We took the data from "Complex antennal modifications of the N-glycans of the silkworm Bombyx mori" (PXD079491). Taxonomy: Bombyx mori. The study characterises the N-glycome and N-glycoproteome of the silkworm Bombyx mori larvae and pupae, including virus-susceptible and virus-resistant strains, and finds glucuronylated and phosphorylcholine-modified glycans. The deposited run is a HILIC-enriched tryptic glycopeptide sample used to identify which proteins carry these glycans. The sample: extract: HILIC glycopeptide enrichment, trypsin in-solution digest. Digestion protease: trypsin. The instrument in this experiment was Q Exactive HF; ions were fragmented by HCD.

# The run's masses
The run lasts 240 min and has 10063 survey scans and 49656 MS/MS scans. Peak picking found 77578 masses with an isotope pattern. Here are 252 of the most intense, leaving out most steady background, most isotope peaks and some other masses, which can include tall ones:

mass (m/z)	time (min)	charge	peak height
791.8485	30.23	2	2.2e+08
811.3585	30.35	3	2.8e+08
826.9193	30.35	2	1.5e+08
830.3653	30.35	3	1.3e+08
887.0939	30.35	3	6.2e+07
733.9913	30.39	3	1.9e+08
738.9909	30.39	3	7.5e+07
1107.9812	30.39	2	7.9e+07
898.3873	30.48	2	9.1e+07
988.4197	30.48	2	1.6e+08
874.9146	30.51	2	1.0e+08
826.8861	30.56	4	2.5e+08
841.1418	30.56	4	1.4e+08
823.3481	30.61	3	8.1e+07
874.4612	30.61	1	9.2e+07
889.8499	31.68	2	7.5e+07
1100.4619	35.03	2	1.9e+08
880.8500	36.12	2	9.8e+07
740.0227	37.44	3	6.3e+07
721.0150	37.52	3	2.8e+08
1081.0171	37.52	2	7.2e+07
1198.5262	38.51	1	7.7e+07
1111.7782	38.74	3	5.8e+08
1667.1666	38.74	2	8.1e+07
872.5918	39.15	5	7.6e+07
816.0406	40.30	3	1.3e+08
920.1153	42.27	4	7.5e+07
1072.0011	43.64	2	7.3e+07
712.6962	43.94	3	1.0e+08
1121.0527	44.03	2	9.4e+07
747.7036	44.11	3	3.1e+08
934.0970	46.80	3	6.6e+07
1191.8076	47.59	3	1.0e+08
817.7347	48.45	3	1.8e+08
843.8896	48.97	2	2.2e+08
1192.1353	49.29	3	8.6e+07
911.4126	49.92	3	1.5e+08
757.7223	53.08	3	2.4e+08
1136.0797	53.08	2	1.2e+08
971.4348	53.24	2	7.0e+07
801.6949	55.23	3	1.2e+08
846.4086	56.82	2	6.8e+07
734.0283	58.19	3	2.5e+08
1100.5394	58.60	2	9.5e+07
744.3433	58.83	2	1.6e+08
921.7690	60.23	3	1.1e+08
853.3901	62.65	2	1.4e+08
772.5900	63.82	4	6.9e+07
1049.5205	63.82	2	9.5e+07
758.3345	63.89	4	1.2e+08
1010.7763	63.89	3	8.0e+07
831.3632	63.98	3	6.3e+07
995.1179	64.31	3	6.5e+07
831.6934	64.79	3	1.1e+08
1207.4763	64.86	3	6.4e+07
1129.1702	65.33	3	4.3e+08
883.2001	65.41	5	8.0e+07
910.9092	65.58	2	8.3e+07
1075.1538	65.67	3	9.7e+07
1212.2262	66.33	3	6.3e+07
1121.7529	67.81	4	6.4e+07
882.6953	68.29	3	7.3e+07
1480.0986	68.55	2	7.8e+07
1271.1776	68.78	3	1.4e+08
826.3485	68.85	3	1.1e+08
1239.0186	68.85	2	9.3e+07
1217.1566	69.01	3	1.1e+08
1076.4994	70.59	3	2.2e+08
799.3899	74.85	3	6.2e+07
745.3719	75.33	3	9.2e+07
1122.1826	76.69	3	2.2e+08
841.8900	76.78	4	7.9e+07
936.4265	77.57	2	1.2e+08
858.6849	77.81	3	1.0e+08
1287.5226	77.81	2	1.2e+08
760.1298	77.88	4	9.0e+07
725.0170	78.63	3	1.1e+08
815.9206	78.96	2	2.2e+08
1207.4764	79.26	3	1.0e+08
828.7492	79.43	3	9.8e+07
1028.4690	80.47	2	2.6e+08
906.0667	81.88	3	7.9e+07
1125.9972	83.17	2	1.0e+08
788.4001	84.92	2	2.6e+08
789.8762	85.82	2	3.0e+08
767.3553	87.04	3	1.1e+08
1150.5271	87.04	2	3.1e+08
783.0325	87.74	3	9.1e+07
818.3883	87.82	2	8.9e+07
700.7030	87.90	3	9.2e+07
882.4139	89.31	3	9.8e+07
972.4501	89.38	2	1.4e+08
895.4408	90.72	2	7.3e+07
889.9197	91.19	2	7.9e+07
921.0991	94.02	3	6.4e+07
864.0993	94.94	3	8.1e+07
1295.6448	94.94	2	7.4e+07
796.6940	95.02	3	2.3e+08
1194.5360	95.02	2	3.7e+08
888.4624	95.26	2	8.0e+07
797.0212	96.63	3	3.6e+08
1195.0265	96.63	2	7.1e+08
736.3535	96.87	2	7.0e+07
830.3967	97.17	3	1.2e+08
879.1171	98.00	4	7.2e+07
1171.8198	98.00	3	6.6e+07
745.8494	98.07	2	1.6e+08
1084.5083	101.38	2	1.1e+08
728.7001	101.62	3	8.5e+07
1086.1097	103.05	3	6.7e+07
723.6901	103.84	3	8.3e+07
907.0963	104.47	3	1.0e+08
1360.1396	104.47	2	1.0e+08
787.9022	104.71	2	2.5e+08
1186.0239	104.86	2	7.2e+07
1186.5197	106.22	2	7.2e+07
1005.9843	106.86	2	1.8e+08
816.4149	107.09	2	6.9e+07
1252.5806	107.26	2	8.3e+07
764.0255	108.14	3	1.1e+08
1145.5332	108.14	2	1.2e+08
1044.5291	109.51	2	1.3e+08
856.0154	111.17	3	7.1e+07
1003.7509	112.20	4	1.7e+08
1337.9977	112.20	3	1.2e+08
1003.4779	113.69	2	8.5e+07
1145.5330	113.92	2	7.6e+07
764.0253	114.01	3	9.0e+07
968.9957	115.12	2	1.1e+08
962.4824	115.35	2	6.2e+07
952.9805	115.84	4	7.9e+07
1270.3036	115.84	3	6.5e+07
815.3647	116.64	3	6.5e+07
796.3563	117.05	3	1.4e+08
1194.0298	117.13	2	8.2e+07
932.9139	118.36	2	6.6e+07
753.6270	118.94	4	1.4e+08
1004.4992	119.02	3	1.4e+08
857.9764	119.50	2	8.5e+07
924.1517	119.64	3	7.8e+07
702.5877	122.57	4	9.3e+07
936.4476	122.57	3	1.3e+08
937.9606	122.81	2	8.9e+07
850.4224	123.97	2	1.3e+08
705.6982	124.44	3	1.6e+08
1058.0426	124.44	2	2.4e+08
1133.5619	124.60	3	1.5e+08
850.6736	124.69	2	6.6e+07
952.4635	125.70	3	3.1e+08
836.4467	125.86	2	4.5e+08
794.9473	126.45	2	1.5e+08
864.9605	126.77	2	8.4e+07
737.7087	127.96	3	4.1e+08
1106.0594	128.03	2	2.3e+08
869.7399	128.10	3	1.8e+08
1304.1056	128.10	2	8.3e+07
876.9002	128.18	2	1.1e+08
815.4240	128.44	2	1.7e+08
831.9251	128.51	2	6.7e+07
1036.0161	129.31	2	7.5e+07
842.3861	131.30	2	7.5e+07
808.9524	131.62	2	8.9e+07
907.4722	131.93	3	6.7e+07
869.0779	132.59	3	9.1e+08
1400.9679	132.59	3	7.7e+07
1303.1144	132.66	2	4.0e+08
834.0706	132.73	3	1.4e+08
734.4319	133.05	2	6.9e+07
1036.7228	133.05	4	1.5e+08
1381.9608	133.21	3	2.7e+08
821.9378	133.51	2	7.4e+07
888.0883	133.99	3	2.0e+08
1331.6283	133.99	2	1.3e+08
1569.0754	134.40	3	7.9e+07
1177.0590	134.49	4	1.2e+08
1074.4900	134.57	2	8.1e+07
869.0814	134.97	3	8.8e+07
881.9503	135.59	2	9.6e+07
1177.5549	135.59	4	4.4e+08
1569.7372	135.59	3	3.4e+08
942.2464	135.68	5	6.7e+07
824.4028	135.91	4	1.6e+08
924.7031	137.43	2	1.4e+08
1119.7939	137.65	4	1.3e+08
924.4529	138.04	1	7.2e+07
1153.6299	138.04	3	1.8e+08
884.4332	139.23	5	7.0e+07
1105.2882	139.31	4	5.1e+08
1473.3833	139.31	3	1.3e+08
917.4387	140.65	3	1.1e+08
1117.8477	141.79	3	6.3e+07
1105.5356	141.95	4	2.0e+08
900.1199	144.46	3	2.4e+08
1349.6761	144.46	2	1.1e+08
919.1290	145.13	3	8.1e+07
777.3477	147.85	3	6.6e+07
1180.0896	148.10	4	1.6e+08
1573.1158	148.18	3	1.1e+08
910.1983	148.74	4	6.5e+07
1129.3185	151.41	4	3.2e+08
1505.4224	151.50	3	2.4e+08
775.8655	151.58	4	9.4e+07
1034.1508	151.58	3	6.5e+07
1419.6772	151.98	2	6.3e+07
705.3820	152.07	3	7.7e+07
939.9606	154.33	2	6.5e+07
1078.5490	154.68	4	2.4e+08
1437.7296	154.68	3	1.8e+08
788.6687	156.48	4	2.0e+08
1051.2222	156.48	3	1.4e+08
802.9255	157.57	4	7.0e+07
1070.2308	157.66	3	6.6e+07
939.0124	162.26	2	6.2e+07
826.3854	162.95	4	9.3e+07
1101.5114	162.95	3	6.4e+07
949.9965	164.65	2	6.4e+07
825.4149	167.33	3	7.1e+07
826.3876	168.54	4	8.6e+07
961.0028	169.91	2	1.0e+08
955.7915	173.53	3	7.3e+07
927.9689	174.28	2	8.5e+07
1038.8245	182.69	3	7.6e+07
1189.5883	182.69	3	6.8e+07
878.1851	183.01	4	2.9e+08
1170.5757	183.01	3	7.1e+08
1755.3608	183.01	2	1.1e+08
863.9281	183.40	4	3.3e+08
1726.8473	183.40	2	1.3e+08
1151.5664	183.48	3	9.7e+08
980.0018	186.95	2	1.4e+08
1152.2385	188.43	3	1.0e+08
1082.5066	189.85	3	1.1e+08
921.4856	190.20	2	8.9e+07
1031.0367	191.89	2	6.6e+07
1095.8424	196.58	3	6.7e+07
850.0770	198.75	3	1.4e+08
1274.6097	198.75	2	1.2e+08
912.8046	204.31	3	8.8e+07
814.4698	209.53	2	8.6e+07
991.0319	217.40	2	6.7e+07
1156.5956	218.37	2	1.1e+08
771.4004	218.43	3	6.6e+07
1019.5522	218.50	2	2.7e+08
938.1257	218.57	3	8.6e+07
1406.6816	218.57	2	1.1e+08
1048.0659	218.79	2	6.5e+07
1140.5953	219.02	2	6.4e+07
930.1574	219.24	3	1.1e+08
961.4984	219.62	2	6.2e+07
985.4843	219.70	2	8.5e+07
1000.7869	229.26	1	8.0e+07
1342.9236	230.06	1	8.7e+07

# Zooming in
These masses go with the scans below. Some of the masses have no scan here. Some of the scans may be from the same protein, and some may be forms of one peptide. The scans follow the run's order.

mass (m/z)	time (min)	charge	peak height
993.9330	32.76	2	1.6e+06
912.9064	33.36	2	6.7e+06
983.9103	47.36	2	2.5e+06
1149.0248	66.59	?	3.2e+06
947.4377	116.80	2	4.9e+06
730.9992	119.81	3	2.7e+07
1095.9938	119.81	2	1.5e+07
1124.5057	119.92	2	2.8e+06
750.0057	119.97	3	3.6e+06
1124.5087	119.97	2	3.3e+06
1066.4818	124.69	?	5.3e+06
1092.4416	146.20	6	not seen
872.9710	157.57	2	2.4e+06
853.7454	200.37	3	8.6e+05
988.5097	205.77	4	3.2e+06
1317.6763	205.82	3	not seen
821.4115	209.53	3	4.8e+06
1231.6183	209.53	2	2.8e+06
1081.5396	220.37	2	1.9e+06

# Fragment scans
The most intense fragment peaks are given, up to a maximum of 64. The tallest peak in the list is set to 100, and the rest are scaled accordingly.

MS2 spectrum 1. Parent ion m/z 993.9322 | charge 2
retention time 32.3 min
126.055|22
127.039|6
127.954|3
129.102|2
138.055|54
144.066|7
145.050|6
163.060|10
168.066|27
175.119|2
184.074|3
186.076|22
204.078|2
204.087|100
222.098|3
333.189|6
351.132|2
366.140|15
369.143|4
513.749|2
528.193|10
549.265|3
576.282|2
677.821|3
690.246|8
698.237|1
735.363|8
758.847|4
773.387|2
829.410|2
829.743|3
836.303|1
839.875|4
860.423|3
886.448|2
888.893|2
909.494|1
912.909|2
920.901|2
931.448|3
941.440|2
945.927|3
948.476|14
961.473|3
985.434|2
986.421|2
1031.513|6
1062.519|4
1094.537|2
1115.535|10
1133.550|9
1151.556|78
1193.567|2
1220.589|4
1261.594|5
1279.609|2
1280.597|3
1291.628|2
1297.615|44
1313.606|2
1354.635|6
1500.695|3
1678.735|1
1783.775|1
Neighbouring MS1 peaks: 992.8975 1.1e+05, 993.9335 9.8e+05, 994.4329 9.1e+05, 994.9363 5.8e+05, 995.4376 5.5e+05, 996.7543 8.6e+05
First choice: N(+1038.38)VSVTDTGR 90%
Peak identities: y1 at 175.119 | y3 at 333.189 | y5 at 549.265 | y7 at 735.363 | HexNAc fragment at 138.055 | HexNAc fragment at 144.066 | HexNAc-2H2O at 168.066 | HexNAc-H2O at 186.076 | HexNAc at 204.087 | HexHexNAc at 366.140 | Hex2HexNAc at 528.193 | Y1++ at 576.282 | Y2++ at 677.821 | Y3++ at 758.847 | Y4++ at 839.875 | Y5++ at 920.901 | Y0 at 948.476 | Y1 at 1151.556 | Y1+Fuc at 1297.615 | Y2 at 1354.635 | Y2+Fuc at 1500.695 | Y4 at 1678.735

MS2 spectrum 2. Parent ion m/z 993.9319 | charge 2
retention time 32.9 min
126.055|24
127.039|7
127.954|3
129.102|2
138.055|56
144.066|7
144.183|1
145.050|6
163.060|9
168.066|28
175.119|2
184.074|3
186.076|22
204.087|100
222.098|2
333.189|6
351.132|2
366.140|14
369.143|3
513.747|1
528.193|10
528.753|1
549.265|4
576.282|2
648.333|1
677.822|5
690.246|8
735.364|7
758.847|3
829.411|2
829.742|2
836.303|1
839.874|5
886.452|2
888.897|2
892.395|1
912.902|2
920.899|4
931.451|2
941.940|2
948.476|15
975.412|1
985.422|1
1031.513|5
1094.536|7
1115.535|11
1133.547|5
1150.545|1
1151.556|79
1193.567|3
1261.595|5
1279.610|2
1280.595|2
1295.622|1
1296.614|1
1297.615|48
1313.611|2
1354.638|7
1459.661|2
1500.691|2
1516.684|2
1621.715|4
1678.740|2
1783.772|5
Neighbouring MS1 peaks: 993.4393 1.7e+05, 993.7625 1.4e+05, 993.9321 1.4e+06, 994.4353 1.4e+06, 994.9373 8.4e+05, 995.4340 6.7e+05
First choice: N(+1038.38)VSVTDTGR 90%
Peak identities: y1 at 175.119 | y3 at 333.189 | y5 at 549.265 | y6 at 648.333 | y7 at 735.364 | HexNAc fragment at 138.055 | HexNAc fragment at 144.066 | HexNAc-2H2O at 168.066 | HexNAc-H2O at 186.076 | HexNAc at 204.087 | HexHexNAc at 366.140 | Hex2HexNAc at 528.193 | Y1++ at 576.282 | Y2++ at 677.822 | Y3++ at 758.847 | Y4++ at 839.874 | Y5++ at 920.899 | Y0 at 948.476 | Y1 at 1151.556 | Y1+Fuc at 1297.615 | Y2 at 1354.638 | Y2+Fuc at 1500.691 | Y3 at 1516.684 | Y4 at 1678.740

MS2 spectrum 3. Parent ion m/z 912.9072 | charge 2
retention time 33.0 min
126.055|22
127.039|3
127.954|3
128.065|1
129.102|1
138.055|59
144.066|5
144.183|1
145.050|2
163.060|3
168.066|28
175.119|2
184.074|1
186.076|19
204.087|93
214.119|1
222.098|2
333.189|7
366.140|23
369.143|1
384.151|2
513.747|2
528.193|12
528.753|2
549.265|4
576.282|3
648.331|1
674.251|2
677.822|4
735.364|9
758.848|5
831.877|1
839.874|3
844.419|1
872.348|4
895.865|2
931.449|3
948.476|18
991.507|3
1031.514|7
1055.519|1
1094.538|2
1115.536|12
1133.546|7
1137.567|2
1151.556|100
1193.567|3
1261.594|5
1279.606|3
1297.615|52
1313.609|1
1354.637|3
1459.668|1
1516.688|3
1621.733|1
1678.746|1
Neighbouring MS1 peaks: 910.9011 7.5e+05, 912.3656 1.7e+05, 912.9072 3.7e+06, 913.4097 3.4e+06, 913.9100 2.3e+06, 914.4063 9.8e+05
First choice: N(+876.32)VSVTDTGR 90%
Peak identities: y1 at 175.119 | y3 at 333.189 | y5 at 549.265 | y6 at 648.331 | y7 at 735.364 | b2 at 214.119 | HexNAc fragment at 138.055 | HexNAc fragment at 144.066 | HexNAc-2H2O at 168.066 | HexNAc-H2O at 186.076 | HexNAc at 204.087 | HexHexNAc at 366.140 | Hex2HexNAc at 528.193 | Y1++ at 576.282 | Y2++ at 677.822 | Y3++ at 758.848 | Y4++ at 839.874 | Y0 at 948.476 | Y1 at 1151.556 | Y1+Fuc at 1297.615 | Y2 at 1354.637 | Y3 at 1516.688 | Y4 at 1678.746

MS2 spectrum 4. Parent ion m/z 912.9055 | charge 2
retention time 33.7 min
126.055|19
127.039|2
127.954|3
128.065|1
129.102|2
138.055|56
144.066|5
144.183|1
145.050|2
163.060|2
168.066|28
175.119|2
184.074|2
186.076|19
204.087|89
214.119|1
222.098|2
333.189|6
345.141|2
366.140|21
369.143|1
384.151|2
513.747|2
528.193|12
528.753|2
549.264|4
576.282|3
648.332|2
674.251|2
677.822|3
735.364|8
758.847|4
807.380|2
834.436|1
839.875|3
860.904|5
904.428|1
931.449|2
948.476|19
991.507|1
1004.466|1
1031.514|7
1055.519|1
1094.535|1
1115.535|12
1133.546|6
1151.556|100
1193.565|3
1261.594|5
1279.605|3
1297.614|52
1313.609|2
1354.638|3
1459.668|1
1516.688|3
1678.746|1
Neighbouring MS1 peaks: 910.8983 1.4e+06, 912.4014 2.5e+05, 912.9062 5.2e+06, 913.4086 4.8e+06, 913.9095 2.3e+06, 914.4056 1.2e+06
First choice: N(+876.32)VSVTDTGR 90%
Peak identities: y1 at 175.119 | y3 at 333.189 | y5 at 549.264 | y6 at 648.332 | y7 at 735.364 | y8 at 834.436 | b2 at 214.119 | HexNAc fragment at 138.055 | HexNAc fragment at 144.066 | HexNAc-2H2O at 168.066 | HexNAc-H2O at 186.076 | HexNAc at 204.087 | HexHexNAc at 366.140 | Hex2HexNAc at 528.193 | Y1++ at 576.282 | Y2++ at 677.822 | Y3++ at 758.847 | Y4++ at 839.875 | Y0 at 948.476 | Y1 at 1151.556 | Y1+Fuc at 1297.614 | Y2 at 1354.638 | Y3 at 1516.688 | Y4 at 1678.746

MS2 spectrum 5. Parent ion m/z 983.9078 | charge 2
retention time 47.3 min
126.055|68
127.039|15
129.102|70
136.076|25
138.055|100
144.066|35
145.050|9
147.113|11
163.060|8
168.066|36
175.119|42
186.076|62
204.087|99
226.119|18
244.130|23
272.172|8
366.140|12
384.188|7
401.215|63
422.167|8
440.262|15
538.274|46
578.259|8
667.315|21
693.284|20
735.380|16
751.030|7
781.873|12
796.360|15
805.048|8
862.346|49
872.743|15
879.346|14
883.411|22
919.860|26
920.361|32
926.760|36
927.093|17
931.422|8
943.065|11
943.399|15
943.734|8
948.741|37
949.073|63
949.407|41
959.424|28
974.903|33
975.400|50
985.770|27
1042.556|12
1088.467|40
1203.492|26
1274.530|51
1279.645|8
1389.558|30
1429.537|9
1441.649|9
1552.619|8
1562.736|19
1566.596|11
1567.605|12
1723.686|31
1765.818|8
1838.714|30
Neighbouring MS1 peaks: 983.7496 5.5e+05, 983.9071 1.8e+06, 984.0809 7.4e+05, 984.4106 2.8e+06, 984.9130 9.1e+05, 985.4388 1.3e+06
First choice: KN(+0.98)GGGYDADEYEEHPER 99%
Peak identities: y1 at 175.119 | y3 at 401.215 | y4 at 538.274 | y5 at 667.315 | y6 at 796.360 | y7 at 959.424 | y8 at 1088.467 | y9 at 1203.492 | y10 at 1274.530 | y11 at 1389.558 | y12 at 1552.619 | y15 at 1723.686 | y15++ at 862.346 | y16 at 1838.714 | y16++ at 919.860 | b2 at 244.130 | b6 at 578.259 | b7 at 693.284 | b9 at 879.346 | b13 at 1429.537 | b14 at 1566.596 | y3-NH3 at 384.188 | b2-H2O at 226.119 | p-H2O++ at 974.903 | p-NH3++ at 975.400 | imm Y at 136.076 | y16++ M+1 at 920.361 | b14 M+1 at 1567.605

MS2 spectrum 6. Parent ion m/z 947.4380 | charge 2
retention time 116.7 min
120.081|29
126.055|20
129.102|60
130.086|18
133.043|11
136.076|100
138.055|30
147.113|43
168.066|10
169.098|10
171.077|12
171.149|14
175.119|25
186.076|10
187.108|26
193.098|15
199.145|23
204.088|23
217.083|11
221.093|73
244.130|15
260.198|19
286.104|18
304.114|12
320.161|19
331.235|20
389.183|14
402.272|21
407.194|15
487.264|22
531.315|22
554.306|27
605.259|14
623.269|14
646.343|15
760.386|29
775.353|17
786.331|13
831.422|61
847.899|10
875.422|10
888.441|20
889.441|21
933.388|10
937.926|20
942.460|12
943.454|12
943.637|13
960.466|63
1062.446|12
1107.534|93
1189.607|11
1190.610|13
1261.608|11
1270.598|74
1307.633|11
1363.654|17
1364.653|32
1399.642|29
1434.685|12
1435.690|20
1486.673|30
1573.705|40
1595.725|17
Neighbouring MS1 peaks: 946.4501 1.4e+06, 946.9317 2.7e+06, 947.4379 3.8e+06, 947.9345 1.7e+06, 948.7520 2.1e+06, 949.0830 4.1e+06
First choice: YGVSSEYFEANDEAALK with an M+1 precursor 99%
Peak identities: y1 at 147.113 | y2 at 260.198 | y3 at 331.235 | y4 at 402.272 | y5 at 531.315 | y6 at 646.343 | y7 at 760.386 | y8 at 831.422 | y9 at 960.466 | y10 at 1107.534 | y11 at 1270.598 | y12 at 1399.642 | y13 at 1486.673 | y14 at 1573.705 | b2 at 221.093 | b3 at 320.161 | b4 at 407.194 | b6 at 623.269 | b7 at 786.331 | b9 at 1062.446 | y1-H2O at 129.102 | y1-NH3 at 130.086 | y9-H2O at 942.460 | b4-H2O at 389.183 | b6-H2O at 605.259 | a2 at 193.098 | p-H2O++ at 937.926 | VS-H2O internal at 169.098 | VS internal at 187.108 | SE internal at 217.083 | GVS internal at 244.130 | SSE-H2O internal at 286.104 | SSE internal at 304.114 | imm F at 120.081 | imm Y at 136.076

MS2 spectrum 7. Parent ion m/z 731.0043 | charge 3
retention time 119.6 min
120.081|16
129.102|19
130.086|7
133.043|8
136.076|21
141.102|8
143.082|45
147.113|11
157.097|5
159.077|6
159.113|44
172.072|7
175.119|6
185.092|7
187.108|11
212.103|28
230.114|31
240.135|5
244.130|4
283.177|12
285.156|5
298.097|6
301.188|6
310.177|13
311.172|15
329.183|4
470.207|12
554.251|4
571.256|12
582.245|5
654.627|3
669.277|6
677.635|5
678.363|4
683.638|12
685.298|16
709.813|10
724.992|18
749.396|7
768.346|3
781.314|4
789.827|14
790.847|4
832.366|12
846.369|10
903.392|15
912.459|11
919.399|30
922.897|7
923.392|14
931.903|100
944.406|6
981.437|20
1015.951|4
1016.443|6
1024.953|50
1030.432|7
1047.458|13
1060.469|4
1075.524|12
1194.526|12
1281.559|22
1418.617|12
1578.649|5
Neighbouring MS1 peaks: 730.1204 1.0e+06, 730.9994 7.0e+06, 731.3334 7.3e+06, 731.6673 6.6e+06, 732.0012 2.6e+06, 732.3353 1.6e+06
First choice: AASVGNLC(+57.02)HSFQSFNTC(+57.02)YK 99%
Peak identities: y1 at 147.113 | y2 at 310.177 | y3 at 470.207 | y4 at 571.256 | y5 at 685.298 | y6 at 832.366 | y7 at 919.399 | y8 at 1047.458 | y9 at 1194.526 | y10 at 1281.559 | y11 at 1418.617 | y11++ at 709.813 | y12 at 1578.649 | y12++ at 789.827 | y13++ at 846.369 | y14++ at 903.392 | y15++ at 931.903 | y16++ at 981.437 | y16+++ at 654.627 | y17++ at 1024.953 | y17+++ at 683.638 | y18++ at 1060.469 | b2 at 143.082 | b3 at 230.114 | b4 at 329.183 | y1-H2O at 129.102 | y1-NH3 at 130.086 | y8-NH3 at 1030.432 | y12-NH3++ at 781.314 | y15-H2O++ at 922.897 | y15-NH3++ at 923.392 | y17-H2O++ at 1015.951 | y17-NH3++ at 1016.443 | b3-H2O at 212.103 | b4-H2O at 311.172 | a4 at 301.188 | p-H2O+++ at 724.992 | VG internal at 157.097 | AS internal at 159.077 | SV-CO internal at 159.113 | GN internal at 172.072 | SV internal at 187.108 | SVG internal at 244.130 | GNL internal at 285.156 | C(+57.02)H internal at 298.097 | imm F at 120.081 | imm C(cam) at 133.043 | imm Y at 136.076

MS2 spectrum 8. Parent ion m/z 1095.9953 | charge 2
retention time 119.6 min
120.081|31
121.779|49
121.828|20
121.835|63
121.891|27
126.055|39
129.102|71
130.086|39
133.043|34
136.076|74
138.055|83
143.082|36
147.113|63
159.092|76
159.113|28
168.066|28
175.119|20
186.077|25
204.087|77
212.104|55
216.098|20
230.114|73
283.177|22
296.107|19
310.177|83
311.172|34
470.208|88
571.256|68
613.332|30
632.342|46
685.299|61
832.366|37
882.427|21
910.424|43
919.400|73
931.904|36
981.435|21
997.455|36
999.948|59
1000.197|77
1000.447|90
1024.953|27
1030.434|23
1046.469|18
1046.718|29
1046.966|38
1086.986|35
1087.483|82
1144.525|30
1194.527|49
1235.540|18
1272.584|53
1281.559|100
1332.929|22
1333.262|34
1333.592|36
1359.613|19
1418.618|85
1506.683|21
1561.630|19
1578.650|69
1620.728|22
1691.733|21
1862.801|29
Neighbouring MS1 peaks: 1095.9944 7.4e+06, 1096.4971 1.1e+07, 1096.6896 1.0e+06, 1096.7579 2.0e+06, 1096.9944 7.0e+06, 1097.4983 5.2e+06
The same neutral mass as scan 7, in a different charge state and at about the same time. The peaks in common include that scan's y7, y9, y10, y11, y12, y15++, y16++ and y17++.
First choice: AASVGNLC(+57.02)HSFQSFNTC(+57.02)YK 99%
Peak identities: y1 at 147.113 | y2 at 310.177 | y3 at 470.208 | y4 at 571.256 | y5 at 685.299 | y6 at 832.366 | y7 at 919.400 | y9 at 1194.527 | y10 at 1281.559 | y11 at 1418.618 | y12 at 1578.650 | y13 at 1691.733 | y15 at 1862.801 | y15++ at 931.904 | y16++ at 981.435 | y17++ at 1024.953 | b2 at 143.082 | b3 at 230.114 | b7 at 613.332 | b9 at 910.424 | b10 at 997.455 | b11 at 1144.525 | b12 at 1272.584 | b13 at 1359.613 | b14 at 1506.683 | b15 at 1620.728 | y1-H2O at 129.102 | y1-NH3 at 130.086 | y8-NH3 at 1030.434 | y12-NH3 at 1561.630 | b3-H2O at 212.104 | b4-H2O at 311.172 | a9 at 882.427 | p-H2O++ at 1086.986 | p-NH3++ at 1087.483 | QS internal at 216.098 | imm F at 120.081 | imm C(cam) at 133.043 | imm Y at 136.076

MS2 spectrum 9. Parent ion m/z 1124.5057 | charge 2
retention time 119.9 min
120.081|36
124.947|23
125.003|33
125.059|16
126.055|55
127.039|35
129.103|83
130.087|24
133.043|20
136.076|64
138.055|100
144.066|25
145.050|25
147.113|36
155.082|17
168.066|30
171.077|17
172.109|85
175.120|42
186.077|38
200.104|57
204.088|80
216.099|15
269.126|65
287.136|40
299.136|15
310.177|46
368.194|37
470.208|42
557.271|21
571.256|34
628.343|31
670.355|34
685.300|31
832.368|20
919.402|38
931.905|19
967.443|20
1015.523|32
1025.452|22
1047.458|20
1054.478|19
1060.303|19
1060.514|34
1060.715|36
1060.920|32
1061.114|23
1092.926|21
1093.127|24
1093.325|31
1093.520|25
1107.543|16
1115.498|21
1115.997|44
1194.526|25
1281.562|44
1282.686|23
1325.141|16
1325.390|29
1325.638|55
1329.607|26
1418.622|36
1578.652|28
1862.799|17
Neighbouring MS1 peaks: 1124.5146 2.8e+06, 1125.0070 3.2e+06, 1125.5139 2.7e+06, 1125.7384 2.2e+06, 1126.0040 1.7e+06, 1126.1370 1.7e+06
Relative to scan 7, this peptide measures about 57.01 Da heavier. Recurring here: that scan's y6, y7, y8, y9, y10, y11, y12 and y15++.
First choice: (+57.02)-AASVGNLC(+57.02)HSFQSFNTC(+57.02)YK 70%; another sequence or form 30%
Peak identities: y1 at 147.113 | y2 at 310.177 | y3 at 470.208 | y4 at 571.256 | y5 at 685.300 | y6 at 832.368 | y7 at 919.402 | y8 at 1047.458 | y9 at 1194.526 | y10 at 1281.562 | y11 at 1418.622 | y12 at 1578.652 | y15 at 1862.799 | y15++ at 931.905 | b2 at 200.104 | b3 at 287.136 | b6 at 557.271 | b7 at 670.355 | b9 at 967.443 | b10 at 1054.478 | b12 at 1329.607 | y1-H2O at 129.103 | y1-NH3 at 130.087 | b3-H2O at 269.126 | b4-H2O at 368.194 | a2 at 172.109 | p-H2O++ at 1115.498 | p-NH3++ at 1115.997 | QS internal at 216.099 | imm F at 120.081 | imm C(cam) at 133.043 | imm Y at 136.076

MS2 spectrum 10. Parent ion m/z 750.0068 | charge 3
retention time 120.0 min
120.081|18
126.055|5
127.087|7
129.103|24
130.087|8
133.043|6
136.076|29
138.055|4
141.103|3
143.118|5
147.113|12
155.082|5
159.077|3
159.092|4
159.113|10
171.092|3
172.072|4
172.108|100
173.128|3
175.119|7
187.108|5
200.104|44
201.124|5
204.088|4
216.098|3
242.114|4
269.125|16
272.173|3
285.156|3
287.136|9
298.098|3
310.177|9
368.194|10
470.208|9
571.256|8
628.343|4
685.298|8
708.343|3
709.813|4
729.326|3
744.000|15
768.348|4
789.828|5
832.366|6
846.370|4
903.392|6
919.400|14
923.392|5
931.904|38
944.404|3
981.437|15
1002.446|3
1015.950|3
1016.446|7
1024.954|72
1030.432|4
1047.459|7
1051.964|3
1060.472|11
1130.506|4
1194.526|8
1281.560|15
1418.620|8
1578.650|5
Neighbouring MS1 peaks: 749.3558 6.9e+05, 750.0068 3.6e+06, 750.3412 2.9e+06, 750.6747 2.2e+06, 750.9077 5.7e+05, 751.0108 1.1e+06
Compared with scan 7, the neutral mass is about 57.01 Da heavier. Shared peaks include scan 7's y12, y12++, y13++, y14++, y15++, y16++, y17++ and y18++.
First choice: (+57.02)-AASVGNLC(+57.02)HSFQSFNTC(+57.02)YK 80%; another sequence or form 20%
Peak identities: y1 at 147.113 | y2 at 310.177 | y3 at 470.208 | y4 at 571.256 | y5 at 685.298 | y6 at 832.366 | y7 at 919.400 | y8 at 1047.459 | y9 at 1194.526 | y10 at 1281.560 | y11 at 1418.620 | y11++ at 709.813 | y12 at 1578.650 | y12++ at 789.828 | y13++ at 846.370 | y14++ at 903.392 | y15++ at 931.904 | y16++ at 981.437 | y17++ at 1024.954 | y18++ at 1060.472 | b2 at 200.104 | b3 at 287.136 | y1-H2O at 129.103 | y1-NH3 at 130.087 | y8-NH3 at 1030.432 | y15-NH3++ at 923.392 | y17-H2O++ at 1015.950 | y17-NH3++ at 1016.446 | y18-NH3++ at 1051.964 | b3-H2O at 269.125 | b4-H2O at 368.194 | a2 at 172.108 | p-H2O+++ at 744.000 | AS internal at 159.077 | SV-CO internal at 159.113 | GN internal at 172.072 | SV internal at 187.108 | QS internal at 216.098 | GNL internal at 285.156 | C(+57.02)H internal at 298.098 | imm F at 120.081 | imm C(cam) at 133.043 | imm Y at 136.076

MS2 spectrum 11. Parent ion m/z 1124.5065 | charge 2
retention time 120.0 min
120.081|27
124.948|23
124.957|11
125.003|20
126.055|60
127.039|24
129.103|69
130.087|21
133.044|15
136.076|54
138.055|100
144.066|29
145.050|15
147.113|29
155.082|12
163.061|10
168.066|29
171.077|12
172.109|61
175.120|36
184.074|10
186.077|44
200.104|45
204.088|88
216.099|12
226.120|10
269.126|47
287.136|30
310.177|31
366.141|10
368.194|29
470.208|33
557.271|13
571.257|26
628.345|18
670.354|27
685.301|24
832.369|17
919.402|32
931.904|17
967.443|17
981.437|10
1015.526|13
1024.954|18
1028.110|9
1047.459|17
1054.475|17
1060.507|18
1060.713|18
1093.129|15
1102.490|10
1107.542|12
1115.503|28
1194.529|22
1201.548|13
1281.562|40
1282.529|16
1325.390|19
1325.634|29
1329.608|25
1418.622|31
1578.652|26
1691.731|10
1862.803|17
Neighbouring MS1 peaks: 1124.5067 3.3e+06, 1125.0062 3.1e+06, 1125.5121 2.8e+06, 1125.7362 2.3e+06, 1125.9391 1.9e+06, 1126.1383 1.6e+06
Compared with scan 7, the neutral mass is about 57.01 Da heavier. Recurring here: scan 7's y8, y9, y10, y11, y12, y15++, y16++ and y17++.
First choice: (+57.02)-AASVGNLC(+57.02)HSFQSFNTC(+57.02)YK 70%; another sequence or form 30%
Peak identities: y1 at 147.113 | y2 at 310.177 | y3 at 470.208 | y4 at 571.257 | y5 at 685.301 | y6 at 832.369 | y7 at 919.402 | y8 at 1047.459 | y9 at 1194.529 | y10 at 1281.562 | y11 at 1418.622 | y12 at 1578.652 | y13 at 1691.731 | y15 at 1862.803 | y15++ at 931.904 | y16++ at 981.437 | y17++ at 1024.954 | b2 at 200.104 | b3 at 287.136 | b6 at 557.271 | b7 at 670.354 | b9 at 967.443 | b10 at 1054.475 | b11 at 1201.548 | b12 at 1329.608 | y1-H2O at 129.103 | y1-NH3 at 130.087 | b3-H2O at 269.126 | b4-H2O at 368.194 | a2 at 172.109 | p-H2O++ at 1115.503 | QS internal at 216.099 | imm F at 120.081 | imm C(cam) at 133.044 | imm Y at 136.076

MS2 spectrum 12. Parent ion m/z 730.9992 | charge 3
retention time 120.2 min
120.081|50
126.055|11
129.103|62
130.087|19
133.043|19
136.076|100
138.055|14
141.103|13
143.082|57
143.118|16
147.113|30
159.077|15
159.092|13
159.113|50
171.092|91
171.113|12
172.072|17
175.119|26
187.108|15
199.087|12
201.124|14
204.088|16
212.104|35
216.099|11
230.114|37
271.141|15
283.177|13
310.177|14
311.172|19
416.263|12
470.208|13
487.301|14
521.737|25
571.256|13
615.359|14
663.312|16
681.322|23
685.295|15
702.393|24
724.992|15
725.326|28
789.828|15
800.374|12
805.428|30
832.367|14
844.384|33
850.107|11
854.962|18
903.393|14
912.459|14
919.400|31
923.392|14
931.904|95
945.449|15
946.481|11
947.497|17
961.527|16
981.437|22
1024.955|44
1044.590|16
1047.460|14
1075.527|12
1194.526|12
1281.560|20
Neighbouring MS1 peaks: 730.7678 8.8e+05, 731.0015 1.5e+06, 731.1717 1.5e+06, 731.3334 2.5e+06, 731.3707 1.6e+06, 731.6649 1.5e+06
The same neutral mass as scan 8, at another charge. Shared peaks include scan 8's y5, y6, y7, y9, y10, y15++, y16++ and y17++.
First choice: AASVGNLC(+57.02)HSFQSFNTC(+57.02)YK 99%
Peak identities: y1 at 147.113 | y2 at 310.177 | y3 at 470.208 | y4 at 571.256 | y5 at 685.295 | y6 at 832.367 | y7 at 919.400 | y8 at 1047.460 | y9 at 1194.526 | y10 at 1281.560 | y12++ at 789.828 | y14++ at 903.393 | y15++ at 931.904 | y16++ at 981.437 | y17++ at 1024.955 | b2 at 143.082 | b3 at 230.114 | y1-H2O at 129.103 | y1-NH3 at 130.087 | y15-NH3++ at 923.392 | b3-H2O at 212.104 | b4-H2O at 311.172 | p-H2O+++ at 724.992 | p-NH3+++ at 725.326 | AS internal at 159.077 | SV-CO internal at 159.113 | GN internal at 172.072 | SV internal at 187.108 | QS internal at 216.099 | VGN internal at 271.141 | imm F at 120.081 | imm C(cam) at 133.043 | imm Y at 136.076

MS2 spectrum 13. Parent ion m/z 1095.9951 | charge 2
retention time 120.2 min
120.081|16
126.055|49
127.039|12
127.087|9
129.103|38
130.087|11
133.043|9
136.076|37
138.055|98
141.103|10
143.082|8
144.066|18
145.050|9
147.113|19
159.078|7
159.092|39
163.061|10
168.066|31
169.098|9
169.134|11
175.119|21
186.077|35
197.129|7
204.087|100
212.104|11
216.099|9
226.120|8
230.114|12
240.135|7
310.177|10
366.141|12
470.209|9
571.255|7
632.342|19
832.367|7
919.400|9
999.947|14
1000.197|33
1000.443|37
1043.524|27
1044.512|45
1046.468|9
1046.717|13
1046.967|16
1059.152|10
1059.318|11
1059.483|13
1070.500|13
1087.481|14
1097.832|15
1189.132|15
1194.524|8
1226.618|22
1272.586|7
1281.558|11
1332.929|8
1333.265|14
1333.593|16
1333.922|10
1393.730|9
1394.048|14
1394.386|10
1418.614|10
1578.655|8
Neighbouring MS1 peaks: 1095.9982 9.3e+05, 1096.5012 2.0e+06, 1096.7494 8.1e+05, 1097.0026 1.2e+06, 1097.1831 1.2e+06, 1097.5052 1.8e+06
The same neutral mass as scan 12, in a different charge state and at about the same time. Shared peaks include scan 12's y1, y2, y3, y4, y6, y7, y9 and y10.
First choice: AASVGNLC(+57.02)HSFQSFNTC(+57.02)YK 99%
Peak identities: y1 at 147.113 | y2 at 310.177 | y3 at 470.209 | y4 at 571.255 | y6 at 832.367 | y7 at 919.400 | y9 at 1194.524 | y10 at 1281.558 | y11 at 1418.614 | y12 at 1578.655 | b2 at 143.082 | b3 at 230.114 | b12 at 1272.586 | y1-H2O at 129.103 | y1-NH3 at 130.087 | b3-H2O at 212.104 | p-NH3++ at 1087.481 | imm F at 120.081 | imm C(cam) at 133.043 | imm Y at 136.076

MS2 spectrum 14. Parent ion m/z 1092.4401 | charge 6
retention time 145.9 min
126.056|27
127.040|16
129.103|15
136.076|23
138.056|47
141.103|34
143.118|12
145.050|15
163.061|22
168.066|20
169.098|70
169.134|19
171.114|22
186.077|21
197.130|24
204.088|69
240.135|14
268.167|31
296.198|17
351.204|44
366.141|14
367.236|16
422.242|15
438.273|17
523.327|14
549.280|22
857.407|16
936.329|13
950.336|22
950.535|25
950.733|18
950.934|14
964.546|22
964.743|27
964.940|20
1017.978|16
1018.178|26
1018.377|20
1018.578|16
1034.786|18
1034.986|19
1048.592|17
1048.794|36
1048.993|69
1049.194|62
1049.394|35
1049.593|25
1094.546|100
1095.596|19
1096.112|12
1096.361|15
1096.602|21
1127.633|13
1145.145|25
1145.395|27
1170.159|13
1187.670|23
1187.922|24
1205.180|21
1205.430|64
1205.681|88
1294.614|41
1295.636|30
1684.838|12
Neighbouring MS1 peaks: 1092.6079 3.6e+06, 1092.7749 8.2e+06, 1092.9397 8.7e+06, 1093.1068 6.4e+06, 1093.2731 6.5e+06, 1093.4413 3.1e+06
First choice: not identified

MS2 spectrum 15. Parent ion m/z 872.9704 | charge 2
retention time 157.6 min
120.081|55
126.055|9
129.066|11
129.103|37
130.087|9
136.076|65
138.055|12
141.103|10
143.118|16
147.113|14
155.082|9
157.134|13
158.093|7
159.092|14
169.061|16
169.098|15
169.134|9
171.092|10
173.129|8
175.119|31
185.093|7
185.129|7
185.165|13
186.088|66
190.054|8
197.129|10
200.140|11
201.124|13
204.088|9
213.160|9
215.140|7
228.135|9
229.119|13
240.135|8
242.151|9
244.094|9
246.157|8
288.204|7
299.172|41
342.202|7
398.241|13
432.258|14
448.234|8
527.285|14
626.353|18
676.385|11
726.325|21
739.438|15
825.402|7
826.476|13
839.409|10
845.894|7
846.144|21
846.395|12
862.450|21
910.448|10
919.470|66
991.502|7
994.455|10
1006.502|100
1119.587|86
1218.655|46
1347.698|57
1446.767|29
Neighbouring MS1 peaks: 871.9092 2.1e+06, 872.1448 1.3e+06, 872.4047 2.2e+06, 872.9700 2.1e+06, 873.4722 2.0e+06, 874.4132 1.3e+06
First choice: GQIVEVLSGGELMSVAR 99%
Peak identities: y1 at 175.119 | y2 at 246.157 | y4 at 432.258 | y6 at 676.385 | y8 at 862.450 | y9 at 919.470 | y10 at 1006.502 | y11 at 1119.587 | y12 at 1218.655 | y13 at 1347.698 | y14 at 1446.767 | b2 at 186.088 | b3 at 299.172 | b4 at 398.241 | b5 at 527.285 | b6 at 626.353 | b7 at 739.438 | b8 at 826.476 | b2-NH3 at 169.061 | a2 at 158.093 | LS-CO internal at 173.129 | IV-CO internal at 185.165 | LS internal at 201.124 | IV internal at 213.160 | VE internal at 229.119 | QI internal at 242.151 | GGE internal at 244.094 | IVE internal at 342.202

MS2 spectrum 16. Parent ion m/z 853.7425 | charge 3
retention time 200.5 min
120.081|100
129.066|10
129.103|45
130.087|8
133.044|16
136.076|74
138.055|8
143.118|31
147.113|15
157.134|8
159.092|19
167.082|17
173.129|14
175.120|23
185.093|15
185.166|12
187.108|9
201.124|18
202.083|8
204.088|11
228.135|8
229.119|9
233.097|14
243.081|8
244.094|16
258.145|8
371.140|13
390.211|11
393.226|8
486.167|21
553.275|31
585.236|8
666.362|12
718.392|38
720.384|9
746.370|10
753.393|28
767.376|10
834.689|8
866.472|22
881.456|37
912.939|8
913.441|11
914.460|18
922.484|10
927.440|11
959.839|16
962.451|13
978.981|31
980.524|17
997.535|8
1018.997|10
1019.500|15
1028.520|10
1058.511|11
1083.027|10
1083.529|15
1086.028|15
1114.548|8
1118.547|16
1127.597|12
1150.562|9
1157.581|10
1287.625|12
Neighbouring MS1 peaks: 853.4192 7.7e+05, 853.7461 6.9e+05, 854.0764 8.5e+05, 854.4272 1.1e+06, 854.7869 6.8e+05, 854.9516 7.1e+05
First choice: EMQDVESNLQEVVFDHLHATAF 90%
Peak identities: y9 at 1058.511 | y10 at 1157.581 | y16++ at 914.460 | y17++ at 978.981 | y18++ at 1028.520 | y19++ at 1086.028 | b2-H2O at 243.081 | b3-H2O at 371.140 | b4-H2O at 486.167 | b5-H2O at 585.236 | a2 at 233.097 | imm F at 120.081

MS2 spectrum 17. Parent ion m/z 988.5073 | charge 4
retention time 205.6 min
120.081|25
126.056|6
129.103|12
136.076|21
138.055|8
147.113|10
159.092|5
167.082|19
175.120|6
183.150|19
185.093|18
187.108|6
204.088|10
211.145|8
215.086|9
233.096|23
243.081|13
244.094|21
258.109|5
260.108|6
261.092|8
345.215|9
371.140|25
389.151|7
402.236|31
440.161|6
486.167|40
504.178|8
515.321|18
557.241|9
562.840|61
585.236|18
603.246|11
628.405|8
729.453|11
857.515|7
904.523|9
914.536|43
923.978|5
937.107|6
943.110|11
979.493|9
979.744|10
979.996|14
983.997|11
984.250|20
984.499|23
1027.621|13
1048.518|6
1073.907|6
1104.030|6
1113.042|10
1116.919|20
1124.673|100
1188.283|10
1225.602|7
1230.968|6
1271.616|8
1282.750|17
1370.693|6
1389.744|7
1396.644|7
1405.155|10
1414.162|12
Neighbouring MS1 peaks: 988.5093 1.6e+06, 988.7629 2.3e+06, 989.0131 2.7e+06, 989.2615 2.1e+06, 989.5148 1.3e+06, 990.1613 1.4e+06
First choice: EMQDVESNLQEVVFDHLHATAFQGTPLGQTILGPTK 90%
Peak identities: y1 at 147.113 | y3 at 345.215 | y4 at 402.236 | y5 at 515.321 | y6 at 628.405 | y7 at 729.453 | y8 at 857.515 | y9 at 914.536 | y10 at 1027.621 | y11 at 1124.673 | y11++ at 562.840 | y13 at 1282.750 | y30+++ at 1073.907 | y31+++ at 1116.919 | y33+++ at 1188.283 | y34+++ at 1230.968 | b2 at 261.092 | b3 at 389.151 | b4 at 504.178 | b5 at 603.246 | b25++ at 1414.162 | b25+++ at 943.110 | y1-H2O at 129.103 | b2-H2O at 243.081 | b3-H2O at 371.140 | b4-H2O at 486.167 | b5-H2O at 585.236 | b25-H2O++ at 1405.155 | a2 at 233.096 | p-H2O++++ at 983.997 | p-NH3++++ at 984.250 | PL-CO internal at 183.150 | PL internal at 211.145 | QD internal at 244.094 | QE internal at 258.109 | MQ internal at 260.108 | imm F at 120.081 | p-NH3++++ M+1 at 984.499

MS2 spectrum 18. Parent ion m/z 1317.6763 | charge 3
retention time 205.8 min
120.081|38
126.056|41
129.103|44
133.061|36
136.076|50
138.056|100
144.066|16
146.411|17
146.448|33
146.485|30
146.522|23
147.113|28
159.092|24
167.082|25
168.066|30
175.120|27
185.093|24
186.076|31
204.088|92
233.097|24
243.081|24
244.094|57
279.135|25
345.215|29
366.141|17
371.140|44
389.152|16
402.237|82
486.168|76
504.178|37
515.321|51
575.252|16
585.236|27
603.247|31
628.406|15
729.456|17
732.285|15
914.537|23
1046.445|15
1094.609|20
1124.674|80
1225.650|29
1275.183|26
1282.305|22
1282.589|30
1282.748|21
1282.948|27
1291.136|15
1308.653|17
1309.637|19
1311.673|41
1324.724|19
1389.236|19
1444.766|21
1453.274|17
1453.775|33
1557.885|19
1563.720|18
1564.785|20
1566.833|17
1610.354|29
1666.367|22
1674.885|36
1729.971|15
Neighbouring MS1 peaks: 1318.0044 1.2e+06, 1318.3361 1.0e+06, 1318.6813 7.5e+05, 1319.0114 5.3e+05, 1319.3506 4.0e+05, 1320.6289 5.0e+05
Same neutral mass as scan 17, in a different charge state and at about the same time. Recurring here: scan 17's y3, y4, y5, y6, y7, y9, y11 and y13.
First choice: EMQDVESNLQEVVFDHLHATAFQGTPLGQTILGPTK 99%
Peak identities: y1 at 147.113 | y3 at 345.215 | y4 at 402.237 | y5 at 515.321 | y6 at 628.406 | y7 at 729.456 | y9 at 914.537 | y11 at 1124.674 | y13 at 1282.748 | y15 at 1557.885 | y17 at 1729.971 | y21++ at 1094.609 | y23++ at 1225.650 | y24++ at 1275.183 | y25++ at 1324.724 | y26++ at 1389.236 | y27++ at 1453.274 | y29++ at 1566.833 | y30++ at 1610.354 | y31++ at 1674.885 | b3 at 389.152 | b4 at 504.178 | b5 at 603.247 | b6 at 732.285 | b9 at 1046.445 | y1-H2O at 129.103 | y27-NH3++ at 1444.766 | y31-NH3++ at 1666.367 | b2-H2O at 243.081 | b3-H2O at 371.140 | b4-H2O at 486.168 | b5-H2O at 585.236 | a2 at 233.097 | a5 at 575.252 | p-H2O+++ at 1311.673 | QD internal at 244.094 | imm F at 120.081 | y27++ M+1 at 1453.775

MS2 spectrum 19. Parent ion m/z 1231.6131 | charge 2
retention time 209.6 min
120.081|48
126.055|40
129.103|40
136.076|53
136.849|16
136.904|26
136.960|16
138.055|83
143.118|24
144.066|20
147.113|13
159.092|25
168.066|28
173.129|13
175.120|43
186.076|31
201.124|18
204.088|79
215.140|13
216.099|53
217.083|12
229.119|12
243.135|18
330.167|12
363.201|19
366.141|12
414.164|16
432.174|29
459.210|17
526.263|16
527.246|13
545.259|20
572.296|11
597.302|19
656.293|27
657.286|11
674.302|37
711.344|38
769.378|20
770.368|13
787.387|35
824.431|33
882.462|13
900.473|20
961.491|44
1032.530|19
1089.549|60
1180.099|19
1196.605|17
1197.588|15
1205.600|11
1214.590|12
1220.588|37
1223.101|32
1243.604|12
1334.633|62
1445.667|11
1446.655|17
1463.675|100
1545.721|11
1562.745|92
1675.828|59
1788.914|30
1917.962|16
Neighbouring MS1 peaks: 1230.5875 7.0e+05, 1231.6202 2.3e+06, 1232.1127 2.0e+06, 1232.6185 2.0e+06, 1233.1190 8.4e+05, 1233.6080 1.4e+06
First choice: SQTDLELLVENMGAHLNAYTSR 99%
Peak identities: y1 at 175.120 | y3 at 363.201 | y4 at 526.263 | y5 at 597.302 | y6 at 711.344 | y7 at 824.431 | y8 at 961.491 | y9 at 1032.530 | y10 at 1089.549 | y11 at 1220.588 | y12 at 1334.633 | y13 at 1463.675 | y14 at 1562.745 | y15 at 1675.828 | y16 at 1788.914 | y17 at 1917.962 | b2 at 216.099 | b4 at 432.174 | b5 at 545.259 | b6 at 674.302 | b7 at 787.387 | b8 at 900.473 | y13-H2O at 1445.667 | y13-NH3 at 1446.655 | y14-NH3 at 1545.721 | b4-H2O at 414.164 | b5-H2O at 527.246 | b6-H2O at 656.293 | b7-H2O at 769.378 | b8-H2O at 882.462 | p-NH3++ at 1223.101 | DL-CO internal at 201.124 | LE-CO internal at 215.140 | TD internal at 217.083 | DL internal at 229.119 | LE internal at 243.135 | TDL internal at 330.167 | TDLE internal at 459.210 | imm Y at 136.076

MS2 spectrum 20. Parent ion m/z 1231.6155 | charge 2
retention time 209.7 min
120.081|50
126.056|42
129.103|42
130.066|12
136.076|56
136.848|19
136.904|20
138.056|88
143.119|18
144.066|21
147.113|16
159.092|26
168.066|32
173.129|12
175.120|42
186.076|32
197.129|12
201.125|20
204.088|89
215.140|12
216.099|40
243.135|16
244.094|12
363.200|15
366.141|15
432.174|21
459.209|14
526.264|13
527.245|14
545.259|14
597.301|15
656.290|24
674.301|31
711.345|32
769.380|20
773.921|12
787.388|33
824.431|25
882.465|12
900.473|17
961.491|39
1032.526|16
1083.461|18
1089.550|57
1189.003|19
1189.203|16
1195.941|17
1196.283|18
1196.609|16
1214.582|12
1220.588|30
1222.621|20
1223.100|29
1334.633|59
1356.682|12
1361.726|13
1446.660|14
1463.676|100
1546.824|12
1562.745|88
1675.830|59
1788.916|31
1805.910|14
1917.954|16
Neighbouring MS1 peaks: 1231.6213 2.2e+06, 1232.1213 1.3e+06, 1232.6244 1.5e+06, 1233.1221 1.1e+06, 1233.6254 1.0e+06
The same precursor as scan 19 and at about the same time. The peaks in common include that scan's y10, y11, y12, y13, y14, y15, y16 and y17.
First choice: SQTDLELLVENMGAHLNAYTSR 99%
Peak identities: y1 at 175.120 | y3 at 363.200 | y4 at 526.264 | y5 at 597.301 | y6 at 711.345 | y7 at 824.431 | y8 at 961.491 | y9 at 1032.526 | y10 at 1089.550 | y11 at 1220.588 | y12 at 1334.633 | y13 at 1463.676 | y14 at 1562.745 | y15 at 1675.830 | y16 at 1788.916 | y17 at 1917.954 | b2 at 216.099 | b4 at 432.174 | b5 at 545.259 | b6 at 674.301 | b7 at 787.388 | b8 at 900.473 | y13-NH3 at 1446.660 | b5-H2O at 527.245 | b6-H2O at 656.290 | b7-H2O at 769.380 | b8-H2O at 882.465 | p-NH3++ at 1223.100 | LE-CO internal at 215.140 | LE internal at 243.135 | EN internal at 244.094 | TDLE internal at 459.209 | imm Y at 136.076

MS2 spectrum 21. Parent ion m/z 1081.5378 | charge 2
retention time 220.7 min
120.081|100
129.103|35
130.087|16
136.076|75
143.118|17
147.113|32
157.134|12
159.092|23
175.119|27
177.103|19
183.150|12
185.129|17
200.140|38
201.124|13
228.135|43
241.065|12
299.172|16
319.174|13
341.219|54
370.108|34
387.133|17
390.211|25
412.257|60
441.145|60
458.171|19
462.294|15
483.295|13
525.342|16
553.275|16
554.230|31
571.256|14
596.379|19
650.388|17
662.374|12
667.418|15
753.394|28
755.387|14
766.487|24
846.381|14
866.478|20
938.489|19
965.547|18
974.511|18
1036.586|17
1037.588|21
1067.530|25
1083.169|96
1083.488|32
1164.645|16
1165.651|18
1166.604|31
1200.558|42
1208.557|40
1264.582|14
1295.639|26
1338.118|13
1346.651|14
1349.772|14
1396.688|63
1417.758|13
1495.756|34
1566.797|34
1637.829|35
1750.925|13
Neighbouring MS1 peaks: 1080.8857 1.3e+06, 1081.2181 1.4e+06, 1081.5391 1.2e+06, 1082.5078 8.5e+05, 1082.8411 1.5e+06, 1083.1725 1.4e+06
First choice: IATEDSGAATATVGLWIDAGSR 90%
Peak identities: y1 at 175.119 | y3 at 319.174 | y4 at 390.211 | y9 at 974.511 | y14 at 1417.758 | b2 at 185.129 | a2 at 157.134 | imm W at 159.092
Further peaks fit a co-eluting peptide: MTQIMFETFNSPAMYVAIQAVLSLYASGR, 3+, precursor 1080.55. Ions: y5 at 553.275 | y7 at 753.394 | y8 at 866.478 | y9 at 965.547 | y10 at 1036.586 | y11 at 1164.645

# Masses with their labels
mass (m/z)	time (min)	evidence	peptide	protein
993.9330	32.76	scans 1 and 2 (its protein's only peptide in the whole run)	N(+1038.38)VSVTDTGR	Hemolin (A0A8R1WM82) (rests on one peptide)
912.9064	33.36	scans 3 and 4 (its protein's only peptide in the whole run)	N(+876.32)VSVTDTGR	Hemolin (A0A8R1WM82) (rests on one peptide)
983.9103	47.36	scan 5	KN(+0.98)GGGYDADEYEEHPER	Saccharopine dehydrogenase (NAD(+), L-glutamate-forming) (A0A8R1WK16)
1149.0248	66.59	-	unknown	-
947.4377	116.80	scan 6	YGVSSEYFEANDEAALK with an M+1 precursor	Saccharopine dehydrogenase (NAD(+), L-glutamate-forming) (A0A8R1WK16)
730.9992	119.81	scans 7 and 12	AASVGNLC(+57.02)HSFQSFNTC(+57.02)YK	Mitochondrial-processing peptidase subunit beta (A0A8R2GE06)
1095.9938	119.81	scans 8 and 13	AASVGNLC(+57.02)HSFQSFNTC(+57.02)YK	Mitochondrial-processing peptidase subunit beta (A0A8R2GE06)
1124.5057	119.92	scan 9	(+57.02)-AASVGNLC(+57.02)HSFQSFNTC(+57.02)YK (uncertain)	Mitochondrial-processing peptidase subunit beta (A0A8R2GE06), if the peptide is right
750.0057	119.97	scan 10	(+57.02)-AASVGNLC(+57.02)HSFQSFNTC(+57.02)YK (uncertain)	Mitochondrial-processing peptidase subunit beta (A0A8R2GE06), if the peptide is right
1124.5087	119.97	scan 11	(+57.02)-AASVGNLC(+57.02)HSFQSFNTC(+57.02)YK (uncertain)	Mitochondrial-processing peptidase subunit beta (A0A8R2GE06), if the peptide is right
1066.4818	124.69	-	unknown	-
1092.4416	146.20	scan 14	unknown	-
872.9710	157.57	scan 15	GQIVEVLSGGELMSVAR	Saccharopine dehydrogenase (NAD(+), L-glutamate-forming) (A0A8R1WK16)
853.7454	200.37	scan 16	EMQDVESNLQEVVFDHLHATAF	Mitochondrial-processing peptidase subunit beta (A0A8R2GE06)
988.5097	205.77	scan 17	EMQDVESNLQEVVFDHLHATAFQGTPLGQTILGPTK	Mitochondrial-processing peptidase subunit beta (A0A8R2GE06)
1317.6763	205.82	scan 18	EMQDVESNLQEVVFDHLHATAFQGTPLGQTILGPTK	Mitochondrial-processing peptidase subunit beta (A0A8R2GE06)
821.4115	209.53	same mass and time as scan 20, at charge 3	SQTDLELLVENMGAHLNAYTSR	Mitochondrial-processing peptidase subunit beta (A0A8R2GE06)
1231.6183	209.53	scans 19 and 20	SQTDLELLVENMGAHLNAYTSR	Mitochondrial-processing peptidase subunit beta (A0A8R2GE06)
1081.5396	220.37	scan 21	IATEDSGAATATVGLWIDAGSR	Mitochondrial-processing peptidase subunit beta (A0A8R2GE06)

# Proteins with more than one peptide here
- Scans 5, 6 and 15: 3 peptides of Saccharopine dehydrogenase (NAD(+), L-glutamate-forming) (A0A8R1WK16). These scans cover residues 278-294, 531-547 and 677-693 of its 931 residues.
- Scans 7, 8, 12, 13, 16, 17, 18, 19, 20 and 21: 5 peptides of Mitochondrial-processing peptidase subunit beta (A0A8R2GE06). These scans cover residues 48-69, 94-115, 160-195 and 317-335 of its 466 residues. Scans 9, 10 and 11 may belong here too.